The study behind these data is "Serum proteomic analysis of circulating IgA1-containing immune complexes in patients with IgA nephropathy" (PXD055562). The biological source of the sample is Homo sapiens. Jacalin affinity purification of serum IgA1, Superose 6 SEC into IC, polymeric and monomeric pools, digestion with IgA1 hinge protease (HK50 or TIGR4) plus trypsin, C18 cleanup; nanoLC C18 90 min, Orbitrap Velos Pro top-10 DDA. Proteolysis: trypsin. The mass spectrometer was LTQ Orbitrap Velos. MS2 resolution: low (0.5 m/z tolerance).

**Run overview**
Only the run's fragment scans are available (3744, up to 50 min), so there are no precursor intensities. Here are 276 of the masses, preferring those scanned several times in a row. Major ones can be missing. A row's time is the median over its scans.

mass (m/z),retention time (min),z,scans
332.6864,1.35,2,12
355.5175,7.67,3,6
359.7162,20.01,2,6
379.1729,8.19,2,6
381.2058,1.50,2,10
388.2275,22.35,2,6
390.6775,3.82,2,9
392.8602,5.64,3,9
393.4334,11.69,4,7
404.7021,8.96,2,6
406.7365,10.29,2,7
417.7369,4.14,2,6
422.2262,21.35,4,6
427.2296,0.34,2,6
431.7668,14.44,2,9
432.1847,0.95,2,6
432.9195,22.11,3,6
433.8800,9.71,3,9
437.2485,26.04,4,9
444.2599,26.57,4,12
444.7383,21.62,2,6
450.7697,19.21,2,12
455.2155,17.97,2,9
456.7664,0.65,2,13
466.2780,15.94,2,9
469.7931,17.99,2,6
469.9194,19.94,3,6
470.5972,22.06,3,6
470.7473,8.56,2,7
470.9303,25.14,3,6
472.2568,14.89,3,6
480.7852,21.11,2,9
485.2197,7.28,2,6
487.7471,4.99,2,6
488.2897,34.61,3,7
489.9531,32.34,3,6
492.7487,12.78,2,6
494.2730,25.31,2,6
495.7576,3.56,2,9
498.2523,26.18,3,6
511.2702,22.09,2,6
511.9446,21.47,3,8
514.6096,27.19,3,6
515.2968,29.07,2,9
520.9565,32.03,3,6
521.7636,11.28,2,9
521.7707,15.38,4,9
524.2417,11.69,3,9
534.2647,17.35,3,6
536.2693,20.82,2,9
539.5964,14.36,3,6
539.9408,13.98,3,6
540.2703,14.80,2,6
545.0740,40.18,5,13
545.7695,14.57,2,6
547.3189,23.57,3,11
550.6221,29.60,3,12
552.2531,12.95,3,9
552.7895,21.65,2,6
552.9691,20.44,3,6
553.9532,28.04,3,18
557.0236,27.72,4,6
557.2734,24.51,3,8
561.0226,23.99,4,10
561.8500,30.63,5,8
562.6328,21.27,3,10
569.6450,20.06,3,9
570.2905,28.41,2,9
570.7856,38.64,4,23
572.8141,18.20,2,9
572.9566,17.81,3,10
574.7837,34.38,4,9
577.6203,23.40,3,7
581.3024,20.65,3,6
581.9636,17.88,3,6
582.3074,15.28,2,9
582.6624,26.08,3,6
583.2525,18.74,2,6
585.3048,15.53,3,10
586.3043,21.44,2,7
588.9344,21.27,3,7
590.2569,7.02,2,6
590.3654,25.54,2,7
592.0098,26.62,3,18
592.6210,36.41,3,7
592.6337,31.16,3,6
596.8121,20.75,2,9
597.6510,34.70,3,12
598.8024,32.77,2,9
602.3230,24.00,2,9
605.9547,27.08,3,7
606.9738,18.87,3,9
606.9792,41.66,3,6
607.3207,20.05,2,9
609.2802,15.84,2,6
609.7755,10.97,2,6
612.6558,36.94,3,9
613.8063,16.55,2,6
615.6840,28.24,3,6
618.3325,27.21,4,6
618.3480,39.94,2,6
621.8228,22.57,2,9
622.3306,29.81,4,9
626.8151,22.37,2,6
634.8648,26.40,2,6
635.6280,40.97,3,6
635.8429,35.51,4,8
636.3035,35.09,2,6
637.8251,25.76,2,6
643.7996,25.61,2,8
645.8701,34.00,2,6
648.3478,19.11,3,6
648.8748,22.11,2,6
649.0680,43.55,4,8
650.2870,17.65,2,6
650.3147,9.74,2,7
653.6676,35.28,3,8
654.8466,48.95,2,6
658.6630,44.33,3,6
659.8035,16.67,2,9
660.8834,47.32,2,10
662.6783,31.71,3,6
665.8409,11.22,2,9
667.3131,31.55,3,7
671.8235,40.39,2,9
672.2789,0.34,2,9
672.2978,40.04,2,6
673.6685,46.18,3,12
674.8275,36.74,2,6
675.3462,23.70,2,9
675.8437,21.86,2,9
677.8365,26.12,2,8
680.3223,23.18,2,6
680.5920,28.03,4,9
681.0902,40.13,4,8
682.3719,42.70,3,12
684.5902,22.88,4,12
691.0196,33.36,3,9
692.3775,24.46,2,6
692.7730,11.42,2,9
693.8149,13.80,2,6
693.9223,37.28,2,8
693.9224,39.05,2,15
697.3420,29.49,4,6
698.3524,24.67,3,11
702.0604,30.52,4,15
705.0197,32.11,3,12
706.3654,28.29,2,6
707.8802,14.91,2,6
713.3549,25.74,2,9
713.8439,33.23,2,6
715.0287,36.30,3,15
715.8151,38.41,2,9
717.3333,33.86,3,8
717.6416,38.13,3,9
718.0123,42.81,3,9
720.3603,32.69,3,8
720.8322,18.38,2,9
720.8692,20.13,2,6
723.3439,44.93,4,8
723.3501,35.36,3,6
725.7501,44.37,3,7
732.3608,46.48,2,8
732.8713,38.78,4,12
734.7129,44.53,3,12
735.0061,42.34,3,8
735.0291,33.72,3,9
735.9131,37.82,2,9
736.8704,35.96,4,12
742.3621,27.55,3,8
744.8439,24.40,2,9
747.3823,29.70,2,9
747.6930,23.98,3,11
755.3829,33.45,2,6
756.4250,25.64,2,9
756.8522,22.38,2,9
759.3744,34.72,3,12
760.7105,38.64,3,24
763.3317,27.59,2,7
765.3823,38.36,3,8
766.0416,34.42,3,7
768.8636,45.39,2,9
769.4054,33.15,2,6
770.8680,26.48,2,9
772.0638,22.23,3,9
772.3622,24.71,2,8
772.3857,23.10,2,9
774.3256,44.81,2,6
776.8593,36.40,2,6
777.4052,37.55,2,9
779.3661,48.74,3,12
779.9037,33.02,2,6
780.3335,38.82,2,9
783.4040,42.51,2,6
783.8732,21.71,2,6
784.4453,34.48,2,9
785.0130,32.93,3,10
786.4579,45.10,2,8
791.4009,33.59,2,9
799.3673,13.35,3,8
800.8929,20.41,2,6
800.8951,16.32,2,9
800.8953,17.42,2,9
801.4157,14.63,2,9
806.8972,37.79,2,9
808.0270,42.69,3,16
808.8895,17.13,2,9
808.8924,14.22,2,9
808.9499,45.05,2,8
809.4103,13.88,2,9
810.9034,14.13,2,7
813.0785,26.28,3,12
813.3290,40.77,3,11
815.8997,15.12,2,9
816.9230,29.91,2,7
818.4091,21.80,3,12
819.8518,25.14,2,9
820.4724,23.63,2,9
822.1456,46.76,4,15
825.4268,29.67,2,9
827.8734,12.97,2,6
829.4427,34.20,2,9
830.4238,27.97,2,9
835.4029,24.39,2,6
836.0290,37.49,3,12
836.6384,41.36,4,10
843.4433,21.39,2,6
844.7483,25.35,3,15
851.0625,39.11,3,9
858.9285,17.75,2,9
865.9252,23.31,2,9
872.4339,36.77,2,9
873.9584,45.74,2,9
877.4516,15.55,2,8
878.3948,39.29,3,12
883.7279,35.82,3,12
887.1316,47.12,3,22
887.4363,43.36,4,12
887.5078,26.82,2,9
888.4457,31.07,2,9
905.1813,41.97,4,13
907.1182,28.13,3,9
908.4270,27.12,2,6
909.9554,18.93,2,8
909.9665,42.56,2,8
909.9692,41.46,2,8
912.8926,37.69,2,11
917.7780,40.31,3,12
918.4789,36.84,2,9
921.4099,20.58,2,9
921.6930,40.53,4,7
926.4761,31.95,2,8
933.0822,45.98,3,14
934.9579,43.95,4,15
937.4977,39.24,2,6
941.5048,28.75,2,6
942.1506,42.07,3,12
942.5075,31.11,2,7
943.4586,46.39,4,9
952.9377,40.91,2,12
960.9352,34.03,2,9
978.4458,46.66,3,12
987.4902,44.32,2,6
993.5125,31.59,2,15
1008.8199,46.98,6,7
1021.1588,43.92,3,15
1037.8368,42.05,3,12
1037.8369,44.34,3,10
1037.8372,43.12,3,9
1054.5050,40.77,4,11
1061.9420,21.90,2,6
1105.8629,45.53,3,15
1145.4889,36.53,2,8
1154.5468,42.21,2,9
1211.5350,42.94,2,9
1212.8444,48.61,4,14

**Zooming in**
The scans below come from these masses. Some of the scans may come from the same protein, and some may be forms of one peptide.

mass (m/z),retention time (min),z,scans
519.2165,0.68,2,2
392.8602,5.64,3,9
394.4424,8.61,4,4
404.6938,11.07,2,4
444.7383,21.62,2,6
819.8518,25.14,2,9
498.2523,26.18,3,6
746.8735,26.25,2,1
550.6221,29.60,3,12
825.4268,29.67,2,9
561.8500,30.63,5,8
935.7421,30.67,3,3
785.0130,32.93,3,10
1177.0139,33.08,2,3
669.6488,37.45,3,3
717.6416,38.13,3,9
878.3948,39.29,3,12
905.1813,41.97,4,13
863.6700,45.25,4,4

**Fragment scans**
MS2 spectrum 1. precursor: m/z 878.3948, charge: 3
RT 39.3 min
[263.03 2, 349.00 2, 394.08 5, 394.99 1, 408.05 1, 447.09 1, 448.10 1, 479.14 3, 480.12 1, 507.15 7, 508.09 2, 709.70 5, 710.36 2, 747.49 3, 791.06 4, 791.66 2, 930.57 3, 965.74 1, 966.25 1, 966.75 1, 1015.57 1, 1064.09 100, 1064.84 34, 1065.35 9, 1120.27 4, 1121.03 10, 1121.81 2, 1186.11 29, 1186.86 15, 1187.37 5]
Putative peptide: YVMLPVADQYDCITHYEGSTCPK
Confidence in the match: 90%
Other candidates: nothing close
Source protein: Haptoglobin-related protein (HPR, P00739)
Ion assignments: b2 = 263.03, b3 = 394.08, b3 13C = 394.99, b4 = 507.15, b4 13C = 508.09, y19^3 = 709.70, y21^3 = 791.06, y16^2 = 930.57, y19^2 = 1064.09, y20^2 = 1120.27, y21^2 = 1186.11, b21-18^2 or b21-17^2 = 1186.86

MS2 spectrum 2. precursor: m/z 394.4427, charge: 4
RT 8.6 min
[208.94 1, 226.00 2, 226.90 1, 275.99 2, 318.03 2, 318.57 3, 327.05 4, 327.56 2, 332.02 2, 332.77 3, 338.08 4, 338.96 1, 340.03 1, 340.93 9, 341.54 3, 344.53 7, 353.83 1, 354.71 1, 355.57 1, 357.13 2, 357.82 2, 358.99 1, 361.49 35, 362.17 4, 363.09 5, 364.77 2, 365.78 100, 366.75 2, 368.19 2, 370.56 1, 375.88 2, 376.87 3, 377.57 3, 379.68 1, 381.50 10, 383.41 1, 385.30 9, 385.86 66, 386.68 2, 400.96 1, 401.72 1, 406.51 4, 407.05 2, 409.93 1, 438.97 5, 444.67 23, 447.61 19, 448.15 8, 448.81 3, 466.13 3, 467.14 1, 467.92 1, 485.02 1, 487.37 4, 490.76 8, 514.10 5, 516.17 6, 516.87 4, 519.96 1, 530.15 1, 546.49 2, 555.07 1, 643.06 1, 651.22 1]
Putative peptide: DKNWHDKGQQYR
Confidence in the match: 90%
Other candidates: nothing close
Source protein: Apolipoprotein L1 (APOL1, O14791)
Ion assignments: y2 = 338.08, b5^2 or b3-17 = 340.93, y6-18^2 or y6-17^2 = 381.50, y10^3 = 444.67, y7^2 = 447.61, y3 = 466.13

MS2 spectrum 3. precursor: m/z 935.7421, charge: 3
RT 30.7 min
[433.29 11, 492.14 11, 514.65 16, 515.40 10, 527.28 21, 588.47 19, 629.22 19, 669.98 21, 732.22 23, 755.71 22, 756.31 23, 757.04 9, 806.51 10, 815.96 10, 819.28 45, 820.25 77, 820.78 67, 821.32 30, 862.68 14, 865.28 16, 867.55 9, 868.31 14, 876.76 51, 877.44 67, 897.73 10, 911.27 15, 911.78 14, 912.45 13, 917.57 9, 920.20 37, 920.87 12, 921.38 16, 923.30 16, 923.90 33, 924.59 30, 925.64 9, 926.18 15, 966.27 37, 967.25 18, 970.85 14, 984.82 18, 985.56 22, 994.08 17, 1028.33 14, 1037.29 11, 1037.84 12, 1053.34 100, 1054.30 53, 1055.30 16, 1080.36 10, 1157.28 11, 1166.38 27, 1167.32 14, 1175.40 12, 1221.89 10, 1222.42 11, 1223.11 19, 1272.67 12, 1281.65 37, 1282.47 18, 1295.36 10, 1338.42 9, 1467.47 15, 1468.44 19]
Putative peptide: SRPANHCVYFYGDEISFSCHETSR
Confidence in the match: 99%
Other candidates: nothing close
Source protein: C4b-binding protein alpha chain (C4BPA, P04003)
Ion assignments: b8^2 = 433.29, y4 = 492.14, b9^2 = 514.65, y9^2 = 527.28, b10^2 = 588.47, y5 = 629.22, b11^2 = 669.98, y6 = 732.22, b13^2 = 755.71, y14^2 = 815.96, y7 = 819.28, b14^2 = 820.25, b8 = 865.28, b15^2 = 876.76, b16-18^2 = 911.27, b16^2 = 920.20, y8 = 966.27, y8 13C = 967.25, y16^2 = 970.85, b17-18^2 = 984.82, b17^2 = 994.08, b9 or b18-18^2 = 1028.33, b18^2 = 1037.84, y9 = 1053.34, y9 13C = 1054.30, y10 = 1166.38, y10 13C = 1167.32, b10 = 1175.40, b21^2 = 1222.42, b22^2 or y22-18^2 = 1272.67, y22^2 = 1281.65, y11 = 1295.36, b11 = 1338.42, y13 = 1467.47

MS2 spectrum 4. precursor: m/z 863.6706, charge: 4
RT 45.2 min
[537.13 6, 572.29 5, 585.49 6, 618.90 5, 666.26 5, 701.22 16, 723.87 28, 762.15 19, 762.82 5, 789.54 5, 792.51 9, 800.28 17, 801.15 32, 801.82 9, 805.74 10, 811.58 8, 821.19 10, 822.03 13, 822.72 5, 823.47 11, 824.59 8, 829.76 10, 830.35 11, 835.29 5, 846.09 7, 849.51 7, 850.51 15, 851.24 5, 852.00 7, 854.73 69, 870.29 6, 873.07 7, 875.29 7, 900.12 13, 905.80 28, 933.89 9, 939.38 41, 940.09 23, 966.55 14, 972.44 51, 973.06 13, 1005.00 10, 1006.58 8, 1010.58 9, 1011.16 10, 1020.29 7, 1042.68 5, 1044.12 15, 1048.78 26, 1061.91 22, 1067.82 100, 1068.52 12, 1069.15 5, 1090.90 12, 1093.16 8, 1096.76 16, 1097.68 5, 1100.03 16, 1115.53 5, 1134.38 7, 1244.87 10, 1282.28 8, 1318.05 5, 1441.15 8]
Putative peptide: YSGNDVTDISDDRFPKPPEIANGYVEHLFR
Confidence in the match: 99%
Other candidates: nothing close
Source protein: Haptoglobin-related protein (HPR, P00739)
Ion assignments: b5 = 537.13, y4 = 572.29, y5 = 701.22, y6 = 800.28, y20^3 = 801.15, b22^3 = 811.58, b8-17 = 835.29, b16^2 or y23^3 = 905.80, y24^3 = 939.38, y25^3 = 972.44, b27^3 = 1006.58, y26^3 = 1011.16, b19^2 = 1067.82, b26^2 = 1441.15

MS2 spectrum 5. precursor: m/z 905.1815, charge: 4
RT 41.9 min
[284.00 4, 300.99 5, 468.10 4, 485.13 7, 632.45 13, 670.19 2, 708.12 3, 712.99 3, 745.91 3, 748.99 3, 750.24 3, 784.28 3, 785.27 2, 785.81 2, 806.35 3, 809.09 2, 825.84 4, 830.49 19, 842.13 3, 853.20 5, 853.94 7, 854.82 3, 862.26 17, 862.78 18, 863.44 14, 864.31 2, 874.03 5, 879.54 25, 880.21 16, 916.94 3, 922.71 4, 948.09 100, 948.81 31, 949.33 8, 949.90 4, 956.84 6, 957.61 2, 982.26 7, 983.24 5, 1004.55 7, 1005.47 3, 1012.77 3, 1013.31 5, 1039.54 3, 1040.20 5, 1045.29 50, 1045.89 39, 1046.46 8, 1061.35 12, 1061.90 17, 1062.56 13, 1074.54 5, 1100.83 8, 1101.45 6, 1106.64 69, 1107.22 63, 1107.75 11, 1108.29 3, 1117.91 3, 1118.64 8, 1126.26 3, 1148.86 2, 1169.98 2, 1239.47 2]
Putative peptide: WNPSPPACEPNSCINLPDIPHASWETYPRPTK
Confidence in the match: 99%
Other candidates: nothing close
Source protein: C4b-binding protein alpha chain (C4BPA, P04003)
Ion assignments: b2-17 = 284.00, b2 = 300.99, b4-17 = 468.10, b4 = 485.13, y16^3 = 632.45, b7 = 750.24, b16^2 = 862.78, y23^3 = 879.54, y16^2 = 948.09, b9 = 982.26, b9 13C = 983.24, y17^2 = 1004.55, y28^3 = 1045.29, y18^2 = 1061.90, y30^3 = 1106.64

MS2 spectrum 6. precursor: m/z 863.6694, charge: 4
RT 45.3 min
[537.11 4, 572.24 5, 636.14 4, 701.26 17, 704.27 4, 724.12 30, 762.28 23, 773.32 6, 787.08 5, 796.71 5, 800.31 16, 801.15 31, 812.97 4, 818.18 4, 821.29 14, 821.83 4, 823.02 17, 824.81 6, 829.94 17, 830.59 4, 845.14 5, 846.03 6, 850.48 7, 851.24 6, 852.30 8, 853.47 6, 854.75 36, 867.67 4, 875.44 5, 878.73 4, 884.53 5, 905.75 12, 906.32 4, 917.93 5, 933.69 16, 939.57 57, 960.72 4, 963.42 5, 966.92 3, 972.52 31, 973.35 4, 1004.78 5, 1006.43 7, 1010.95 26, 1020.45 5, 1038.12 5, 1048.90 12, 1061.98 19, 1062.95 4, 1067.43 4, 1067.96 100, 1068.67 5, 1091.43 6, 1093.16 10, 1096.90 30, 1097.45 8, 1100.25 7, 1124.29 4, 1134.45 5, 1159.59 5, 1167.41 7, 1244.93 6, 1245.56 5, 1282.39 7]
The same precursor as scan 4 and at about the same time. Recurring here: scan 4's b19^2, y4, y5, y6, y20^3, y24^3, y25^3 and y26^3.
Putative peptide: YSGNDVTDISDDRFPKPPEIANGYVEHLFR
Confidence in the match: 99%
Other candidates: nothing close
Source protein: Haptoglobin-related protein (HPR, P00739)
Ion assignments: b5 = 537.11, y4 = 572.24, b6 = 636.14, y5 = 701.26, y18^3 or y12^2 = 724.12, y19^3 = 762.28, y6 = 800.31, y20^3 = 801.15, y14^2 = 821.29, y21^3 = 829.94, b8 = 852.30, b16^2 or y23^3 = 905.75, y24^3 = 939.57, y7 = 963.42, y25^3 = 972.52, y26^3 = 1010.95, y8 = 1020.45, y27^3 = 1048.90, b19^2 = 1067.43, b29^3 = 1093.16, y29^3 = 1096.90, y9 = 1134.45, b21^2 = 1159.59, b11 = 1167.41, b12 = 1282.39

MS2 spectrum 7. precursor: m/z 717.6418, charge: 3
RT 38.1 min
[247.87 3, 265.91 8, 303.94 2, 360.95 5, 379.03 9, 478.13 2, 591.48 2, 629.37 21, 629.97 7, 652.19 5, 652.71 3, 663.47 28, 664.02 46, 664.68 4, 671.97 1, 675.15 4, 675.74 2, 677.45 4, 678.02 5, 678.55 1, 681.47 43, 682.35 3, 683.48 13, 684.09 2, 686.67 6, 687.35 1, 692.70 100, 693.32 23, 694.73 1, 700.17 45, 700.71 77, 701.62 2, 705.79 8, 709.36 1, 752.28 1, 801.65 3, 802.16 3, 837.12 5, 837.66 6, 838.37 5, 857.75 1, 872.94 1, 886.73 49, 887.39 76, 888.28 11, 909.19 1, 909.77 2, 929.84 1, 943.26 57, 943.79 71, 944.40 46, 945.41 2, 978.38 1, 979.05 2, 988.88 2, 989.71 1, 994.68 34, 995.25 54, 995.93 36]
Putative peptide: FWGFHDCTHQEDVAVICSG
Confidence in the match: 99%
Other candidates: nothing close
Source protein: CD5 antigen-like (CD5L, O43866)
Ion assignments: y3 = 265.91, y4 = 379.03, b16^3 or y12^2 = 629.37, b17^3 = 663.47, b5 = 675.15, y13^2 = 681.47, b18^3 = 692.70, b13^2 = 801.65, b14^2 = 837.12, b15^2 = 886.73, b16^2 = 943.79, b17^2 = 995.25

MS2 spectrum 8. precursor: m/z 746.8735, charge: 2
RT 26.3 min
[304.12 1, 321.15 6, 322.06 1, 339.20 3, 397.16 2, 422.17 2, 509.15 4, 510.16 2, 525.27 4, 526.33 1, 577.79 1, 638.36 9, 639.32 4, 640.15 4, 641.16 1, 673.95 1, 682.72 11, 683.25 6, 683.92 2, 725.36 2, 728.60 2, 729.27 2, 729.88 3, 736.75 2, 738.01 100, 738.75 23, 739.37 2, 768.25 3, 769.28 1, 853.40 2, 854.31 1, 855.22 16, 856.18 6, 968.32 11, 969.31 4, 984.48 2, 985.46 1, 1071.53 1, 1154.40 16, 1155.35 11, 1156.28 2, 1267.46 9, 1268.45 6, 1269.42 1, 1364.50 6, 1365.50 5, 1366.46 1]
Putative peptide: KPIWLSQMSCSGR
Confidence in the match: 99%
Other candidates: nothing close
Source protein: CD5 antigen-like (CD5L, O43866)
Ion assignments: b3-18 = 321.15, b3 = 339.20, y4 = 422.17, y5 = 509.15, y5 13C = 510.16, b4 = 525.27, b4 13C = 526.33, b5 = 638.36, b5 13C = 639.32, y6 = 640.15, y6 13C = 641.16, y12^2 = 682.72, b6 = 725.36, parent-18^2 = 738.01, parent-17^2 = 738.75, y7 = 768.25, y7 13C = 769.28, b7 = 853.40, b7 13C = 854.31, y8 = 855.22, y8 13C = 856.18, y9 = 968.32, y9 13C = 969.31, b8 = 984.48, b8 13C = 985.46, b9 = 1071.53, y10 = 1154.40, y10 13C = 1155.35, y11 = 1267.46, y11 13C = 1268.45, y12 = 1364.50, y12 13C = 1365.50

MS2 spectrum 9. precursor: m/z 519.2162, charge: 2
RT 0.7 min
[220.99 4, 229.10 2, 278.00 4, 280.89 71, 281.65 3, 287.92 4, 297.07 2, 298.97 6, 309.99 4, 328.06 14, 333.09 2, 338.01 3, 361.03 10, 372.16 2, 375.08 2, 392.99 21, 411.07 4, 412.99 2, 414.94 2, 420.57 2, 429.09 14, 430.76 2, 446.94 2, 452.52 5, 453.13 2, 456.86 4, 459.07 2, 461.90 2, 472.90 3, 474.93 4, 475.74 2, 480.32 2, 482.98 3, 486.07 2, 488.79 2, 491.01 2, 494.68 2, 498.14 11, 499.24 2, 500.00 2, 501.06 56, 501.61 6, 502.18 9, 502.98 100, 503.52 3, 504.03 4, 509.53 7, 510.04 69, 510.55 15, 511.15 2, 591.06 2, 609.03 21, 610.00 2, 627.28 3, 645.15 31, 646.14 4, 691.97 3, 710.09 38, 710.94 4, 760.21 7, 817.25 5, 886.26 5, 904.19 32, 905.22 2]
Putative peptide: EVVTSEDGSD
Confidence in the match: 99%
Other candidates: nothing close
Source protein: Fibrinogen alpha chain (FGA, P02671)
Ion assignments: y2 = 220.99, b2 = 229.10, y3 = 278.00, b3-18 = 309.99, b3 = 328.06, y4-18 = 375.08, y4 = 392.99, b4-18 = 411.07, b4 = 429.09, b5-18 = 498.14, b5-18 13C = 499.24, parent-18^2 = 510.04, y6-18 = 591.06, y6 = 609.03, y6 13C = 610.00, b6 = 645.15, b6 13C = 646.14, y7 = 710.09, y7 13C = 710.94, b7 = 760.21, b8 = 817.25, b9-18 = 886.26, b9 = 904.19, b9 13C = 905.22

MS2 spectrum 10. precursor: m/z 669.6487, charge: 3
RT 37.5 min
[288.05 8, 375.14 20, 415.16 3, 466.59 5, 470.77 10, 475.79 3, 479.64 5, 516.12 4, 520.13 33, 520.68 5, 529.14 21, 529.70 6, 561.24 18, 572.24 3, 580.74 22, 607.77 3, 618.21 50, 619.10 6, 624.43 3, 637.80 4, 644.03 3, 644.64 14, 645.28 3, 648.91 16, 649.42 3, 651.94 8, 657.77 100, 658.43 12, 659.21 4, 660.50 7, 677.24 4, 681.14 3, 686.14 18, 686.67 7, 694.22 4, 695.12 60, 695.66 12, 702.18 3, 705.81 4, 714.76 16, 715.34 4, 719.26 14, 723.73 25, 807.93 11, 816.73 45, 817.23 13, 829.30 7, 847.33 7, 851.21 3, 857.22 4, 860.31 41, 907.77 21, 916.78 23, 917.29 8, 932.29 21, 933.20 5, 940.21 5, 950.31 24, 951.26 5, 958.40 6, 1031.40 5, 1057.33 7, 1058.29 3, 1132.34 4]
Putative peptide: HQNQWYTVCQTGWSLR
Confidence in the match: 99%
Other candidates: nothing close
Source protein: CD5 antigen-like (CD5L, O43866)
Ion assignments: y2 = 288.05, y3 = 375.14, y8^2 = 475.79, b7^2 = 479.64, b8-18^2 = 520.13, b8^2 = 529.14, y4 = 561.24, b9^2 = 580.74, y5 = 618.21, y5 13C = 619.10, b10^2 = 644.64, y11^2 = 657.77, b5-17 = 677.24, b11-18^2 = 686.14, b5 = 694.22, b11^2 = 695.12, b12-18^2 = 714.76, y6 = 719.26, b12^2 = 723.73, b13-18^2 = 807.93, b13^2 = 816.73, y7 = 847.33, b6 = 857.22, b14^2 = 860.31, b15-18^2 = 907.77, b15^2 = 916.78, y8-18 = 932.29, y8-18 13C = 933.20, y8 = 950.31, y8 13C = 951.26, b7 = 958.40, y9-18 = 1031.40, b8 = 1057.33, b8 13C = 1058.29

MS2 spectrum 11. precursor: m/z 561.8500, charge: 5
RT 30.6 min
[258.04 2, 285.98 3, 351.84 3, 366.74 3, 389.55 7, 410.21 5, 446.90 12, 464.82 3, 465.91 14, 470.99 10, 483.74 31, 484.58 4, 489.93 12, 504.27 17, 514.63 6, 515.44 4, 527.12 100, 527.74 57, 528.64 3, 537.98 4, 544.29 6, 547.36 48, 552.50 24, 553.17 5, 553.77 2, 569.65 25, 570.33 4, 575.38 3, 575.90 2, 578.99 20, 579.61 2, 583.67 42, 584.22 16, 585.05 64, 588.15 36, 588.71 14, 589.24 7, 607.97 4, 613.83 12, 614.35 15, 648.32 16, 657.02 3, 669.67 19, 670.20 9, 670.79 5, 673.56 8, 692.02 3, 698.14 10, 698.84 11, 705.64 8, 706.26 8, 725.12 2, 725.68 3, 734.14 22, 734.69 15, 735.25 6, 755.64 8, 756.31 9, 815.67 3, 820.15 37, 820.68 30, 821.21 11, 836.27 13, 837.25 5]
Putative peptide: SRPANHCVYFYGDEISFSCHETSR
Confidence in the match: 90%
Other candidates: nothing close
Source protein: C4b-binding protein alpha chain (C4BPA, P04003)
Ion assignments: y12^3 = 470.99, y8^2 = 483.74, b14^3 = 547.36, y10^2 = 583.67, b15^3 = 585.05, b10^2 = 588.15, y11^2 = 648.32, y12^2 = 706.26, y13^2 = 734.69, b13^2 = 756.31, b14^2 = 820.15

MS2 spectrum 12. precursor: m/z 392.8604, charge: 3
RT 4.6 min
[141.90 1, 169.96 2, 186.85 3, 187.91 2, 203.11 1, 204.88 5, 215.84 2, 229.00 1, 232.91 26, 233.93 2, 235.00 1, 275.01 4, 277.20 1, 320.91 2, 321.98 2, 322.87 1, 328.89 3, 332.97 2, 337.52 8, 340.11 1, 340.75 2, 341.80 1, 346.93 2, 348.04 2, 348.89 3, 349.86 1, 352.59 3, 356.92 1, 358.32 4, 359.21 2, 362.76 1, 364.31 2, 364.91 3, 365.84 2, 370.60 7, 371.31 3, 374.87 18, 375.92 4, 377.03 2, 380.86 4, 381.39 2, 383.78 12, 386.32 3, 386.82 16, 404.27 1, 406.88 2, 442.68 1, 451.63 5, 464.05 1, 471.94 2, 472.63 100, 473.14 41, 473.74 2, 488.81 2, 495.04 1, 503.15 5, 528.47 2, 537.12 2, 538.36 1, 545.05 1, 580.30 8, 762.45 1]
Putative peptide: CEGRVEVEQK
Confidence in the match: 99%
Other candidates: nothing close
Source protein: CD5 antigen-like (CD5L, O43866)
Ion assignments: a2 = 204.88, b2 = 232.91, y2 = 275.01, b6^2 = 337.52, b8^2 = 451.63, y8^2 = 472.63, y4 = 503.15

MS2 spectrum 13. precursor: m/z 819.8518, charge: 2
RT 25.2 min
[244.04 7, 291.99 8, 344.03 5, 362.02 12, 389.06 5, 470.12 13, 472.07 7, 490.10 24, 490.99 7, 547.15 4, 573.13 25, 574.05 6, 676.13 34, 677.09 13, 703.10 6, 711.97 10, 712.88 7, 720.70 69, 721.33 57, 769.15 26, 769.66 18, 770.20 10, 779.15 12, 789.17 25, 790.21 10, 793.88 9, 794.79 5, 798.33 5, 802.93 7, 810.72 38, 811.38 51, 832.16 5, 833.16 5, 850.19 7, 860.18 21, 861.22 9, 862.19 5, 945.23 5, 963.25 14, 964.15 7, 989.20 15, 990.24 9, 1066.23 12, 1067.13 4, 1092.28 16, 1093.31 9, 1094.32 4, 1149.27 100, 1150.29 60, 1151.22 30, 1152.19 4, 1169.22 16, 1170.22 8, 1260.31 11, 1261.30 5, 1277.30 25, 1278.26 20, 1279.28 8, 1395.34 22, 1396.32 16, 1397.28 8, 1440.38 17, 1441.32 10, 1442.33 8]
Putative peptide: TPYQGCEALCCPEPK
Confidence in the match: 99%
Other candidates: nothing close
Source protein: C4b-binding protein alpha chain (C4BPA, P04003)
Ion assignments: y2 = 244.04, b3-18 = 344.03, b3 = 362.02, y4 = 470.12, b4-18 = 472.07, b4 = 490.10, b4 13C = 490.99, b5 = 547.15, y5 = 573.13, y5 13C = 574.05, y6 = 676.13, y6 13C = 677.09, y13^2 = 720.70, y14^2 = 769.15, b7 = 779.15, y7 = 789.17, y7 13C = 790.21, parent-18^2 = 810.72, b8-18 = 832.16, b8-17 = 833.16, b8 = 850.19, y8 = 860.18, y8 13C = 861.22, b9-18 = 945.23, b9 = 963.25, b9 13C = 964.15, y9 = 989.20, y9 13C = 990.24, b10 = 1066.23, b10 13C = 1067.13, y10 = 1092.28, y10 13C = 1093.31, y11 = 1149.27, y11 13C = 1150.29, b11 = 1169.22, b11 13C = 1170.22, y12-17 = 1260.31, y12-17 13C = 1261.30, y12 = 1277.30, y12 13C = 1278.26, b13 = 1395.34, b13 13C = 1396.32, y13 = 1440.38, y13 13C = 1441.32

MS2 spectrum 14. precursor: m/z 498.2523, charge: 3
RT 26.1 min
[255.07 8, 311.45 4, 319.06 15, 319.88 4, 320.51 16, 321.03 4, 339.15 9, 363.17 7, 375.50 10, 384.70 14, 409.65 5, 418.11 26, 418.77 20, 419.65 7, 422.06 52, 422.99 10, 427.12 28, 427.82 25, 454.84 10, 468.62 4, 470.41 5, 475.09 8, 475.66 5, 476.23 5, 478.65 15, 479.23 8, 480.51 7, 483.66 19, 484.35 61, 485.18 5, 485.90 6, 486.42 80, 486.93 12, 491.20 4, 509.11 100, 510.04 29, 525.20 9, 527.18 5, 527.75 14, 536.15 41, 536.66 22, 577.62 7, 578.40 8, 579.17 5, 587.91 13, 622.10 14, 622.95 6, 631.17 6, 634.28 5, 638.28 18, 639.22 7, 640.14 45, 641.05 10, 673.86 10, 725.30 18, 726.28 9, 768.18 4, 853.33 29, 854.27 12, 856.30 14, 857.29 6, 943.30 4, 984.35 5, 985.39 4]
The same neutral mass as scan 8, in a different charge state and at about the same time. Shared peaks include that scan's b5, b6, b7, b8, y4, y5, y6 and y7.
Putative peptide: KPIWLSQMSCSGR
Confidence in the match: 99%
Other candidates: nothing close
Source protein: CD5 antigen-like (CD5L, O43866)
Ion assignments: y5^2 = 255.07, y3 = 319.06, y6^2 = 320.51, b3 = 339.15, b6^2 = 363.17, y7-18^2 = 375.50, y7^2 = 384.70, b7-18^2 = 418.11, y4 = 422.06, y4 13C = 422.99, b7^2 = 427.12, y9-18^2 = 475.66, b8-18^2 = 483.66, y9^2 or b8-17^2 = 484.35, y5-18 = 491.20, y5 = 509.11, y5 13C = 510.04, b4 = 525.20, b9-18^2 = 527.18, b9^2 = 536.15, y10^2 = 577.62, b10^2 = 587.91, y6-18 or b11-18^2 = 622.10, b11^2 = 631.17, y11^2 = 634.28, b5 = 638.28, b5 13C = 639.22, y6 = 640.14, y6 13C = 641.05, y12-18^2 = 673.86, b6 = 725.30, b6 13C = 726.28, y7 = 768.18, b7 = 853.33, b7 13C = 854.27, b8 = 984.35

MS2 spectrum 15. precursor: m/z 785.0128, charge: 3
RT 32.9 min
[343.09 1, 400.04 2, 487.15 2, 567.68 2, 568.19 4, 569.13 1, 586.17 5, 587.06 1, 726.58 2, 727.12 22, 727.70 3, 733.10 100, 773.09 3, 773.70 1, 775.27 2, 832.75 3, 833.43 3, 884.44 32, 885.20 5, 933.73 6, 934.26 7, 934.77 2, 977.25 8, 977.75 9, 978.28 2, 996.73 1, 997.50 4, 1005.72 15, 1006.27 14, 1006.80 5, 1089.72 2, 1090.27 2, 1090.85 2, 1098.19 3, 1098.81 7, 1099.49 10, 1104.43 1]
Putative peptide: GVWGSVCDDNWGEKEDQVVCK
Confidence in the match: 90%
Other candidates: nothing close
Source protein: CD5 antigen-like (CD5L, O43866)
Ion assignments: b3 = 343.09, b4 = 400.04, b5 = 487.15, b6 = 586.17, b6 13C = 587.06, y19-18^3 = 727.12, y19^3 = 733.10, y14^2 = 832.75, y15^2 = 884.44, y16^2 = 933.73, y17^2 = 977.75, y18^2 = 1005.72, y19^2 = 1098.81

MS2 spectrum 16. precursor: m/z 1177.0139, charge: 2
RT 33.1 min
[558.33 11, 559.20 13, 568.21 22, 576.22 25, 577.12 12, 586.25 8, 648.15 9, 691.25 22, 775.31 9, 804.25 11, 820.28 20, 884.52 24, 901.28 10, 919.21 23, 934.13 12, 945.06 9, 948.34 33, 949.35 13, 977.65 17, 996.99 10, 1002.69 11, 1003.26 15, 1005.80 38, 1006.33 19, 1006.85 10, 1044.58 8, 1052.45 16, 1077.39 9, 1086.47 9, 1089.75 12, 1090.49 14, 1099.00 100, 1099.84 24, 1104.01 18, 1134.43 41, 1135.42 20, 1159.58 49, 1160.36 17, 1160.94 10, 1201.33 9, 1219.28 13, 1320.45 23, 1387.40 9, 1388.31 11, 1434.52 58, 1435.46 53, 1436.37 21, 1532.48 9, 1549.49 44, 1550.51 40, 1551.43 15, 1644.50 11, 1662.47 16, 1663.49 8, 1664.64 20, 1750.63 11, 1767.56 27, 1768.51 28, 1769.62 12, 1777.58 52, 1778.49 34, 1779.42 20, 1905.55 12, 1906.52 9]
The same neutral mass as scan 15, in a different charge state and at about the same time. Shared peaks include that scan's b6, y15^2, y18^2 and y19^2.
Putative peptide: GVWGSVCDDNWGEKEDQVVCK
Confidence in the match: 99%
Other candidates: nothing close
Source protein: CD5 antigen-like (CD5L, O43866)
Ion assignments: y5-17 = 559.20, b6-18 = 568.21, y5 = 576.22, y5 13C = 577.12, b6 = 586.25, y6 = 691.25, y13^2 = 775.31, b8 = 804.25, y7 = 820.28, y15^2 = 884.52, b9-18 = 901.28, b9 = 919.21, y8 = 948.34, y8 13C = 949.35, y18-18^2 = 996.99, y18^2 = 1005.80, b19^2 = 1052.45, y9 = 1077.39, y19^2 = 1099.00, b20^2 = 1104.01, y10 = 1134.43, y10 13C = 1135.42, b11-18 = 1201.33, b11 = 1219.28, y11 = 1320.45, b13-18 = 1387.40, b13-17 = 1388.31, y12 = 1434.52, y12 13C = 1435.46, y13 = 1549.49, y13 13C = 1550.51, b15-18 = 1644.50, b15 = 1662.47, b15 13C = 1663.49, y14 = 1664.64, y15-17 = 1750.63, y15 = 1767.56, y15 13C = 1768.51, b16 = 1777.58, b16 13C = 1778.49, b17 = 1905.55, b17 13C = 1906.52

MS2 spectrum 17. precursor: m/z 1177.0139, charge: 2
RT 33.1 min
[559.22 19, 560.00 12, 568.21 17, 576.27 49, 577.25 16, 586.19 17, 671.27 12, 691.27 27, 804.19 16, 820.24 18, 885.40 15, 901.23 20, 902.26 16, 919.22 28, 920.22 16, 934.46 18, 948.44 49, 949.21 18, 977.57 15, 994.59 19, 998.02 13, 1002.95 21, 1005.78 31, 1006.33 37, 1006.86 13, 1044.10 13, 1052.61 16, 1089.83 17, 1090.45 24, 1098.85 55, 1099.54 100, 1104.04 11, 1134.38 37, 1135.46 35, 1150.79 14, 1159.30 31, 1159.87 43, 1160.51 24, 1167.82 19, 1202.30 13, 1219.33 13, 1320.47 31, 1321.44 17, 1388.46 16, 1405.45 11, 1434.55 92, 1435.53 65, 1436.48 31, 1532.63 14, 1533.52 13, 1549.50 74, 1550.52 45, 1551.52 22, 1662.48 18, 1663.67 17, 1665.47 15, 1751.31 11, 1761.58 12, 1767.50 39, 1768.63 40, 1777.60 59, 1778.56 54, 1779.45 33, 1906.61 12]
The same precursor as scan 16 and at about the same time. Shared peaks include that scan's y7, y8, y10, y11, y12, y13, y15 and y19^2.
Putative peptide: GVWGSVCDDNWGEKEDQVVCK
Confidence in the match: 99%
Other candidates: nothing close
Source protein: CD5 antigen-like (CD5L, O43866)
Ion assignments: y5-17 = 559.22, b6-18 = 568.21, y5 = 576.27, y5 13C = 577.25, b6 = 586.19, b7-18 = 671.27, y6 = 691.27, b8 = 804.19, y7 = 820.24, b9-18 = 901.23, b9 = 919.22, b9 13C = 920.22, y8 = 948.44, y17^2 = 977.57, b18^2 = 1002.95, y18^2 = 1006.33, y19-18^2 = 1089.83, y19^2 = 1098.85, b20^2 = 1104.04, y10 = 1134.38, parent-18^2 = 1167.82, b11-17 = 1202.30, b11 = 1219.33, y11 = 1320.47, y11 13C = 1321.44, b13-17 = 1388.46, b13 = 1405.45, y12 = 1434.55, y12 13C = 1435.53, y13-17 = 1532.63, y13 = 1549.50, y13 13C = 1550.52, b15 = 1662.48, b15 13C = 1663.67, y15 = 1767.50, y15 13C = 1768.63, b16 = 1777.60, b16 13C = 1778.56

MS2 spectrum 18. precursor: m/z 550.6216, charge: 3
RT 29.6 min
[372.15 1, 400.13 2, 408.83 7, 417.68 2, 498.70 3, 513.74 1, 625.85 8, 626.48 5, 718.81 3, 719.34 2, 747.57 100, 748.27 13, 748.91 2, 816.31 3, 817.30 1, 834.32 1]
Putative peptide: GVGWSHPLPQCEIVK
Confidence in the match: 90%
Other candidates: nothing close
Source protein: C4b-binding protein alpha chain (C4BPA, P04003)
Ion assignments: b4 = 400.13, y13^3 = 498.70, y11^2 = 625.85, y12^2 = 718.81, y6 = 719.34, y13^2 = 747.57, b8 = 834.32

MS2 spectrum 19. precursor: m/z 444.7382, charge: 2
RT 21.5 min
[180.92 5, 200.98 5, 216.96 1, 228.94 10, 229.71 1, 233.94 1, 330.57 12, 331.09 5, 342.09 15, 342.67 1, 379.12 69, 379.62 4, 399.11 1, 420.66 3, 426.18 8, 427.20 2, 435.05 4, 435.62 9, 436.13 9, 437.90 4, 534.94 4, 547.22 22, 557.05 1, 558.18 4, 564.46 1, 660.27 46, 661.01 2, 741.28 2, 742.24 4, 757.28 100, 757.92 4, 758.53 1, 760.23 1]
Putative peptide: MPICLPSK
Confidence in the match: 99%
Other candidates: nothing close
Source protein: Haptoglobin-related protein (HPR, P00739) (or a close relative)
Ion assignments: a2 = 200.98, b2 = 228.94, y6^2 = 330.57, y3 = 331.09, b3 = 342.09, y7^2 = 379.12, y4-18 = 426.18, parent-18^2 = 435.62, y5 = 547.22, b5 = 558.18, y6 = 660.27, b7 = 742.24, y7 = 757.28

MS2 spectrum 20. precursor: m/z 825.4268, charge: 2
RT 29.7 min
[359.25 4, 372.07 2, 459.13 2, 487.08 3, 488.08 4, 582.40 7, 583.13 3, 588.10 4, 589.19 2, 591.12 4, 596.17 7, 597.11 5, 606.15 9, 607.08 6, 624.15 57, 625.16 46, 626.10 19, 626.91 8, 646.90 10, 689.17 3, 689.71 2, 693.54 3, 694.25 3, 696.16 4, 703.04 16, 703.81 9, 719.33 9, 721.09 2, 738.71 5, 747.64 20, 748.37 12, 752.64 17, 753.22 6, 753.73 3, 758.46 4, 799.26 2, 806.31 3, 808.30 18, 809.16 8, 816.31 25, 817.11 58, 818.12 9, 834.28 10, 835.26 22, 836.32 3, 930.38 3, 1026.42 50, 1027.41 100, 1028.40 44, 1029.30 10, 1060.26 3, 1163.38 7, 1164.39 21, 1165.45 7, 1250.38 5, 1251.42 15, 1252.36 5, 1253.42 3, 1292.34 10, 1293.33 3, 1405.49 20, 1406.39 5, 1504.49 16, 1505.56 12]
The same neutral mass as scan 18, in a different charge state and at about the same time. Shared peaks include that scan's b8, y6 and y13^2.
Putative peptide: GVGWSHPLPQCEIVK
Confidence in the match: 99%
Other candidates: nothing close
Source protein: C4b-binding protein alpha chain (C4BPA, P04003)
Ion assignments: y3 = 359.25, a4 = 372.07, a5 = 459.13, b5 = 487.08, y4 = 488.08, y10^2 = 582.40, y5 = 591.12, a6 = 596.17, b6-18 = 606.15, b6 = 624.15, y6 = 719.33, b7 = 721.09, y13^2 = 747.64, y7-17 = 799.26, a8 = 806.31, b8 = 834.28, y9 = 1026.42, y10 = 1163.38

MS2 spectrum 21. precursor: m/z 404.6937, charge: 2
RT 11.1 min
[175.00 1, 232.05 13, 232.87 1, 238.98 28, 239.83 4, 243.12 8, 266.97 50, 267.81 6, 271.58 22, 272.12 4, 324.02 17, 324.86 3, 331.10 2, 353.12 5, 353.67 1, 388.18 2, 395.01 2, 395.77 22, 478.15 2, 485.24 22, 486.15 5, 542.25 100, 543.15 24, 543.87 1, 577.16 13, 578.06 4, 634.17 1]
Putative peptide: CYGPGVGR
Confidence in the match: 99%
Other candidates: nothing close
Source protein: CD5 antigen-like (CD5L, O43866)
Ion assignments: y1 = 175.00, y2 = 232.05, a2 = 238.98, y5^2 = 243.12, b2 = 266.97, y6^2 = 271.58, b3 = 324.02, y3 = 331.10, y7^2 = 353.12, parent-18^2 = 395.77, b5 = 478.15, y5 = 485.24, y5 13C = 486.15, y6 = 542.25, y6 13C = 543.15, b6 = 577.16, b6 13C = 578.06, b7 = 634.17

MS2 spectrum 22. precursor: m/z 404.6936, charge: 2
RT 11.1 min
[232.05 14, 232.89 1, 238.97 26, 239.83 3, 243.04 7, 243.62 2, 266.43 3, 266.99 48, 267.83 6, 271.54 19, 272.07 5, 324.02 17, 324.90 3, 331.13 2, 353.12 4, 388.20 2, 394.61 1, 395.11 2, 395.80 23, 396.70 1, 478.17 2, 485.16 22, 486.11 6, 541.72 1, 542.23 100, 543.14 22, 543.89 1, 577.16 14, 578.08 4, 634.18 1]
The same precursor as scan 21 and at about the same time. Recurring here: that scan's b7, y2, y3, y5, y5^2, y6, y6^2 and y7^2.
Putative peptide: CYGPGVGR
Confidence in the match: 99%
Other candidates: nothing close
Source protein: CD5 antigen-like (CD5L, O43866)
Ion assignments: y2 = 232.05, a2 = 238.97, y5^2 = 243.04, b2 = 266.99, y6^2 = 271.54, b3 = 324.02, y3 = 331.13, y7^2 = 353.12, y4 = 388.20, parent-18^2 = 395.80, y5 = 485.16, y5 13C = 486.11, y6 = 542.23, y6 13C = 543.14, b6 = 577.16, b6 13C = 578.08, b7 = 634.18

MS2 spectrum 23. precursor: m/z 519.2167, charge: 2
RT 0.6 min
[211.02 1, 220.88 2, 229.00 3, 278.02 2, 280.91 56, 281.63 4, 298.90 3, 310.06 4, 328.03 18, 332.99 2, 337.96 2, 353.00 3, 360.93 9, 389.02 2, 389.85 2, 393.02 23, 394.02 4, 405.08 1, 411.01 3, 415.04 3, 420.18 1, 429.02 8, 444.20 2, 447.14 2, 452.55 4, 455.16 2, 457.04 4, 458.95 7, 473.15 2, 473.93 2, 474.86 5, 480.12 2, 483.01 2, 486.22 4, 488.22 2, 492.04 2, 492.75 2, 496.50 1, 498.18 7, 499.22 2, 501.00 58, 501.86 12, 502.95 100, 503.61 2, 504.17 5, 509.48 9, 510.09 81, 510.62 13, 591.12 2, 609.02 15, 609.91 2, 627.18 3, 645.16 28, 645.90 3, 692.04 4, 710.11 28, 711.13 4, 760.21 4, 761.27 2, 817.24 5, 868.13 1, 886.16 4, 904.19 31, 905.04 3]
The same precursor as scan 9 and at about the same time. The peaks in common include scan 9's b7, b8, b9, y2, y3, y4, y6 and y7.
Putative peptide: EVVTSEDGSD
Confidence in the match: 99%
Other candidates: nothing close
Source protein: Fibrinogen alpha chain (FGA, P02671)
Ion assignments: y2 = 220.88, b2 = 229.00, y3 = 278.02, b3-18 = 310.06, b3 = 328.03, y4 = 393.02, y4 13C = 394.02, b4-18 = 411.01, b4 = 429.02, b5-18 = 498.18, b5-18 13C = 499.22, parent-18^2 = 510.09, y6-18 = 591.12, y6 = 609.02, y6 13C = 609.91, b6-18 = 627.18, b6 = 645.16, y7-18 = 692.04, y7 = 710.11, y7 13C = 711.13, b7 = 760.21, b7 13C = 761.27, b8 = 817.24, b9-18 = 886.16, b9 = 904.19, b9 13C = 905.04

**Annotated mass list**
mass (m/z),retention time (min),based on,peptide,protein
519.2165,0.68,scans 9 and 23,EVVTSEDGSD,FGA
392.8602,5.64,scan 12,CEGRVEVEQK,CD5L
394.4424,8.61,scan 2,DKNWHDKGQQYR,APOL1
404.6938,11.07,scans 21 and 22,CYGPGVGR,CD5L
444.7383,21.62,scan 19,MPICLPSK,HPR (or a close relative)
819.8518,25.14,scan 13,TPYQGCEALCCPEPK,C4BPA
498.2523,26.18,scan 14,KPIWLSQMSCSGR,CD5L
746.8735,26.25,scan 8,KPIWLSQMSCSGR,CD5L
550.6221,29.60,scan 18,GVGWSHPLPQCEIVK,C4BPA
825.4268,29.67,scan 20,GVGWSHPLPQCEIVK,C4BPA
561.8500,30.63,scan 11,SRPANHCVYFYGDEISFSCHETSR,C4BPA
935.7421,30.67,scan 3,SRPANHCVYFYGDEISFSCHETSR,C4BPA
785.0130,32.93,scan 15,GVWGSVCDDNWGEKEDQVVCK,CD5L
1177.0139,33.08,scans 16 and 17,GVWGSVCDDNWGEKEDQVVCK,CD5L
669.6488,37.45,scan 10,HQNQWYTVCQTGWSLR,CD5L
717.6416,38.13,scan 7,FWGFHDCTHQEDVAVICSG,CD5L
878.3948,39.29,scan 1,YVMLPVADQYDCITHYEGSTCPK,HPR
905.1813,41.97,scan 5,WNPSPPACEPNSCINLPDIPHASWETYPRPTK,C4BPA
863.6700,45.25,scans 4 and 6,YSGNDVTDISDDRFPKPPEIANGYVEHLFR,HPR

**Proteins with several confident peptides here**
- Scans 1, 4, 6 and 19: 3 peptides of Haptoglobin-related protein (HPR, P00739). These scans cover residues 21-50, 205-212 and 240-262 of its 348 residues. 1 of the peptides could also come from a close relative.
- Scans 3, 5, 11, 13, 18 and 20: 4 peptides of C4b-binding protein alpha chain (C4BPA, P04003). These scans cover residues 160-174, 287-318, 355-369 and 381-404 of its 597 residues.
- Scans 7, 8, 10, 12, 14, 15, 16, 17, 21 and 22: 6 peptides of CD5 antigen-like (CD5L, O43866). These scans cover residues 33-42, 155-170, 199-211, 263-283, 300-307 and 329-347 of its 347 residues.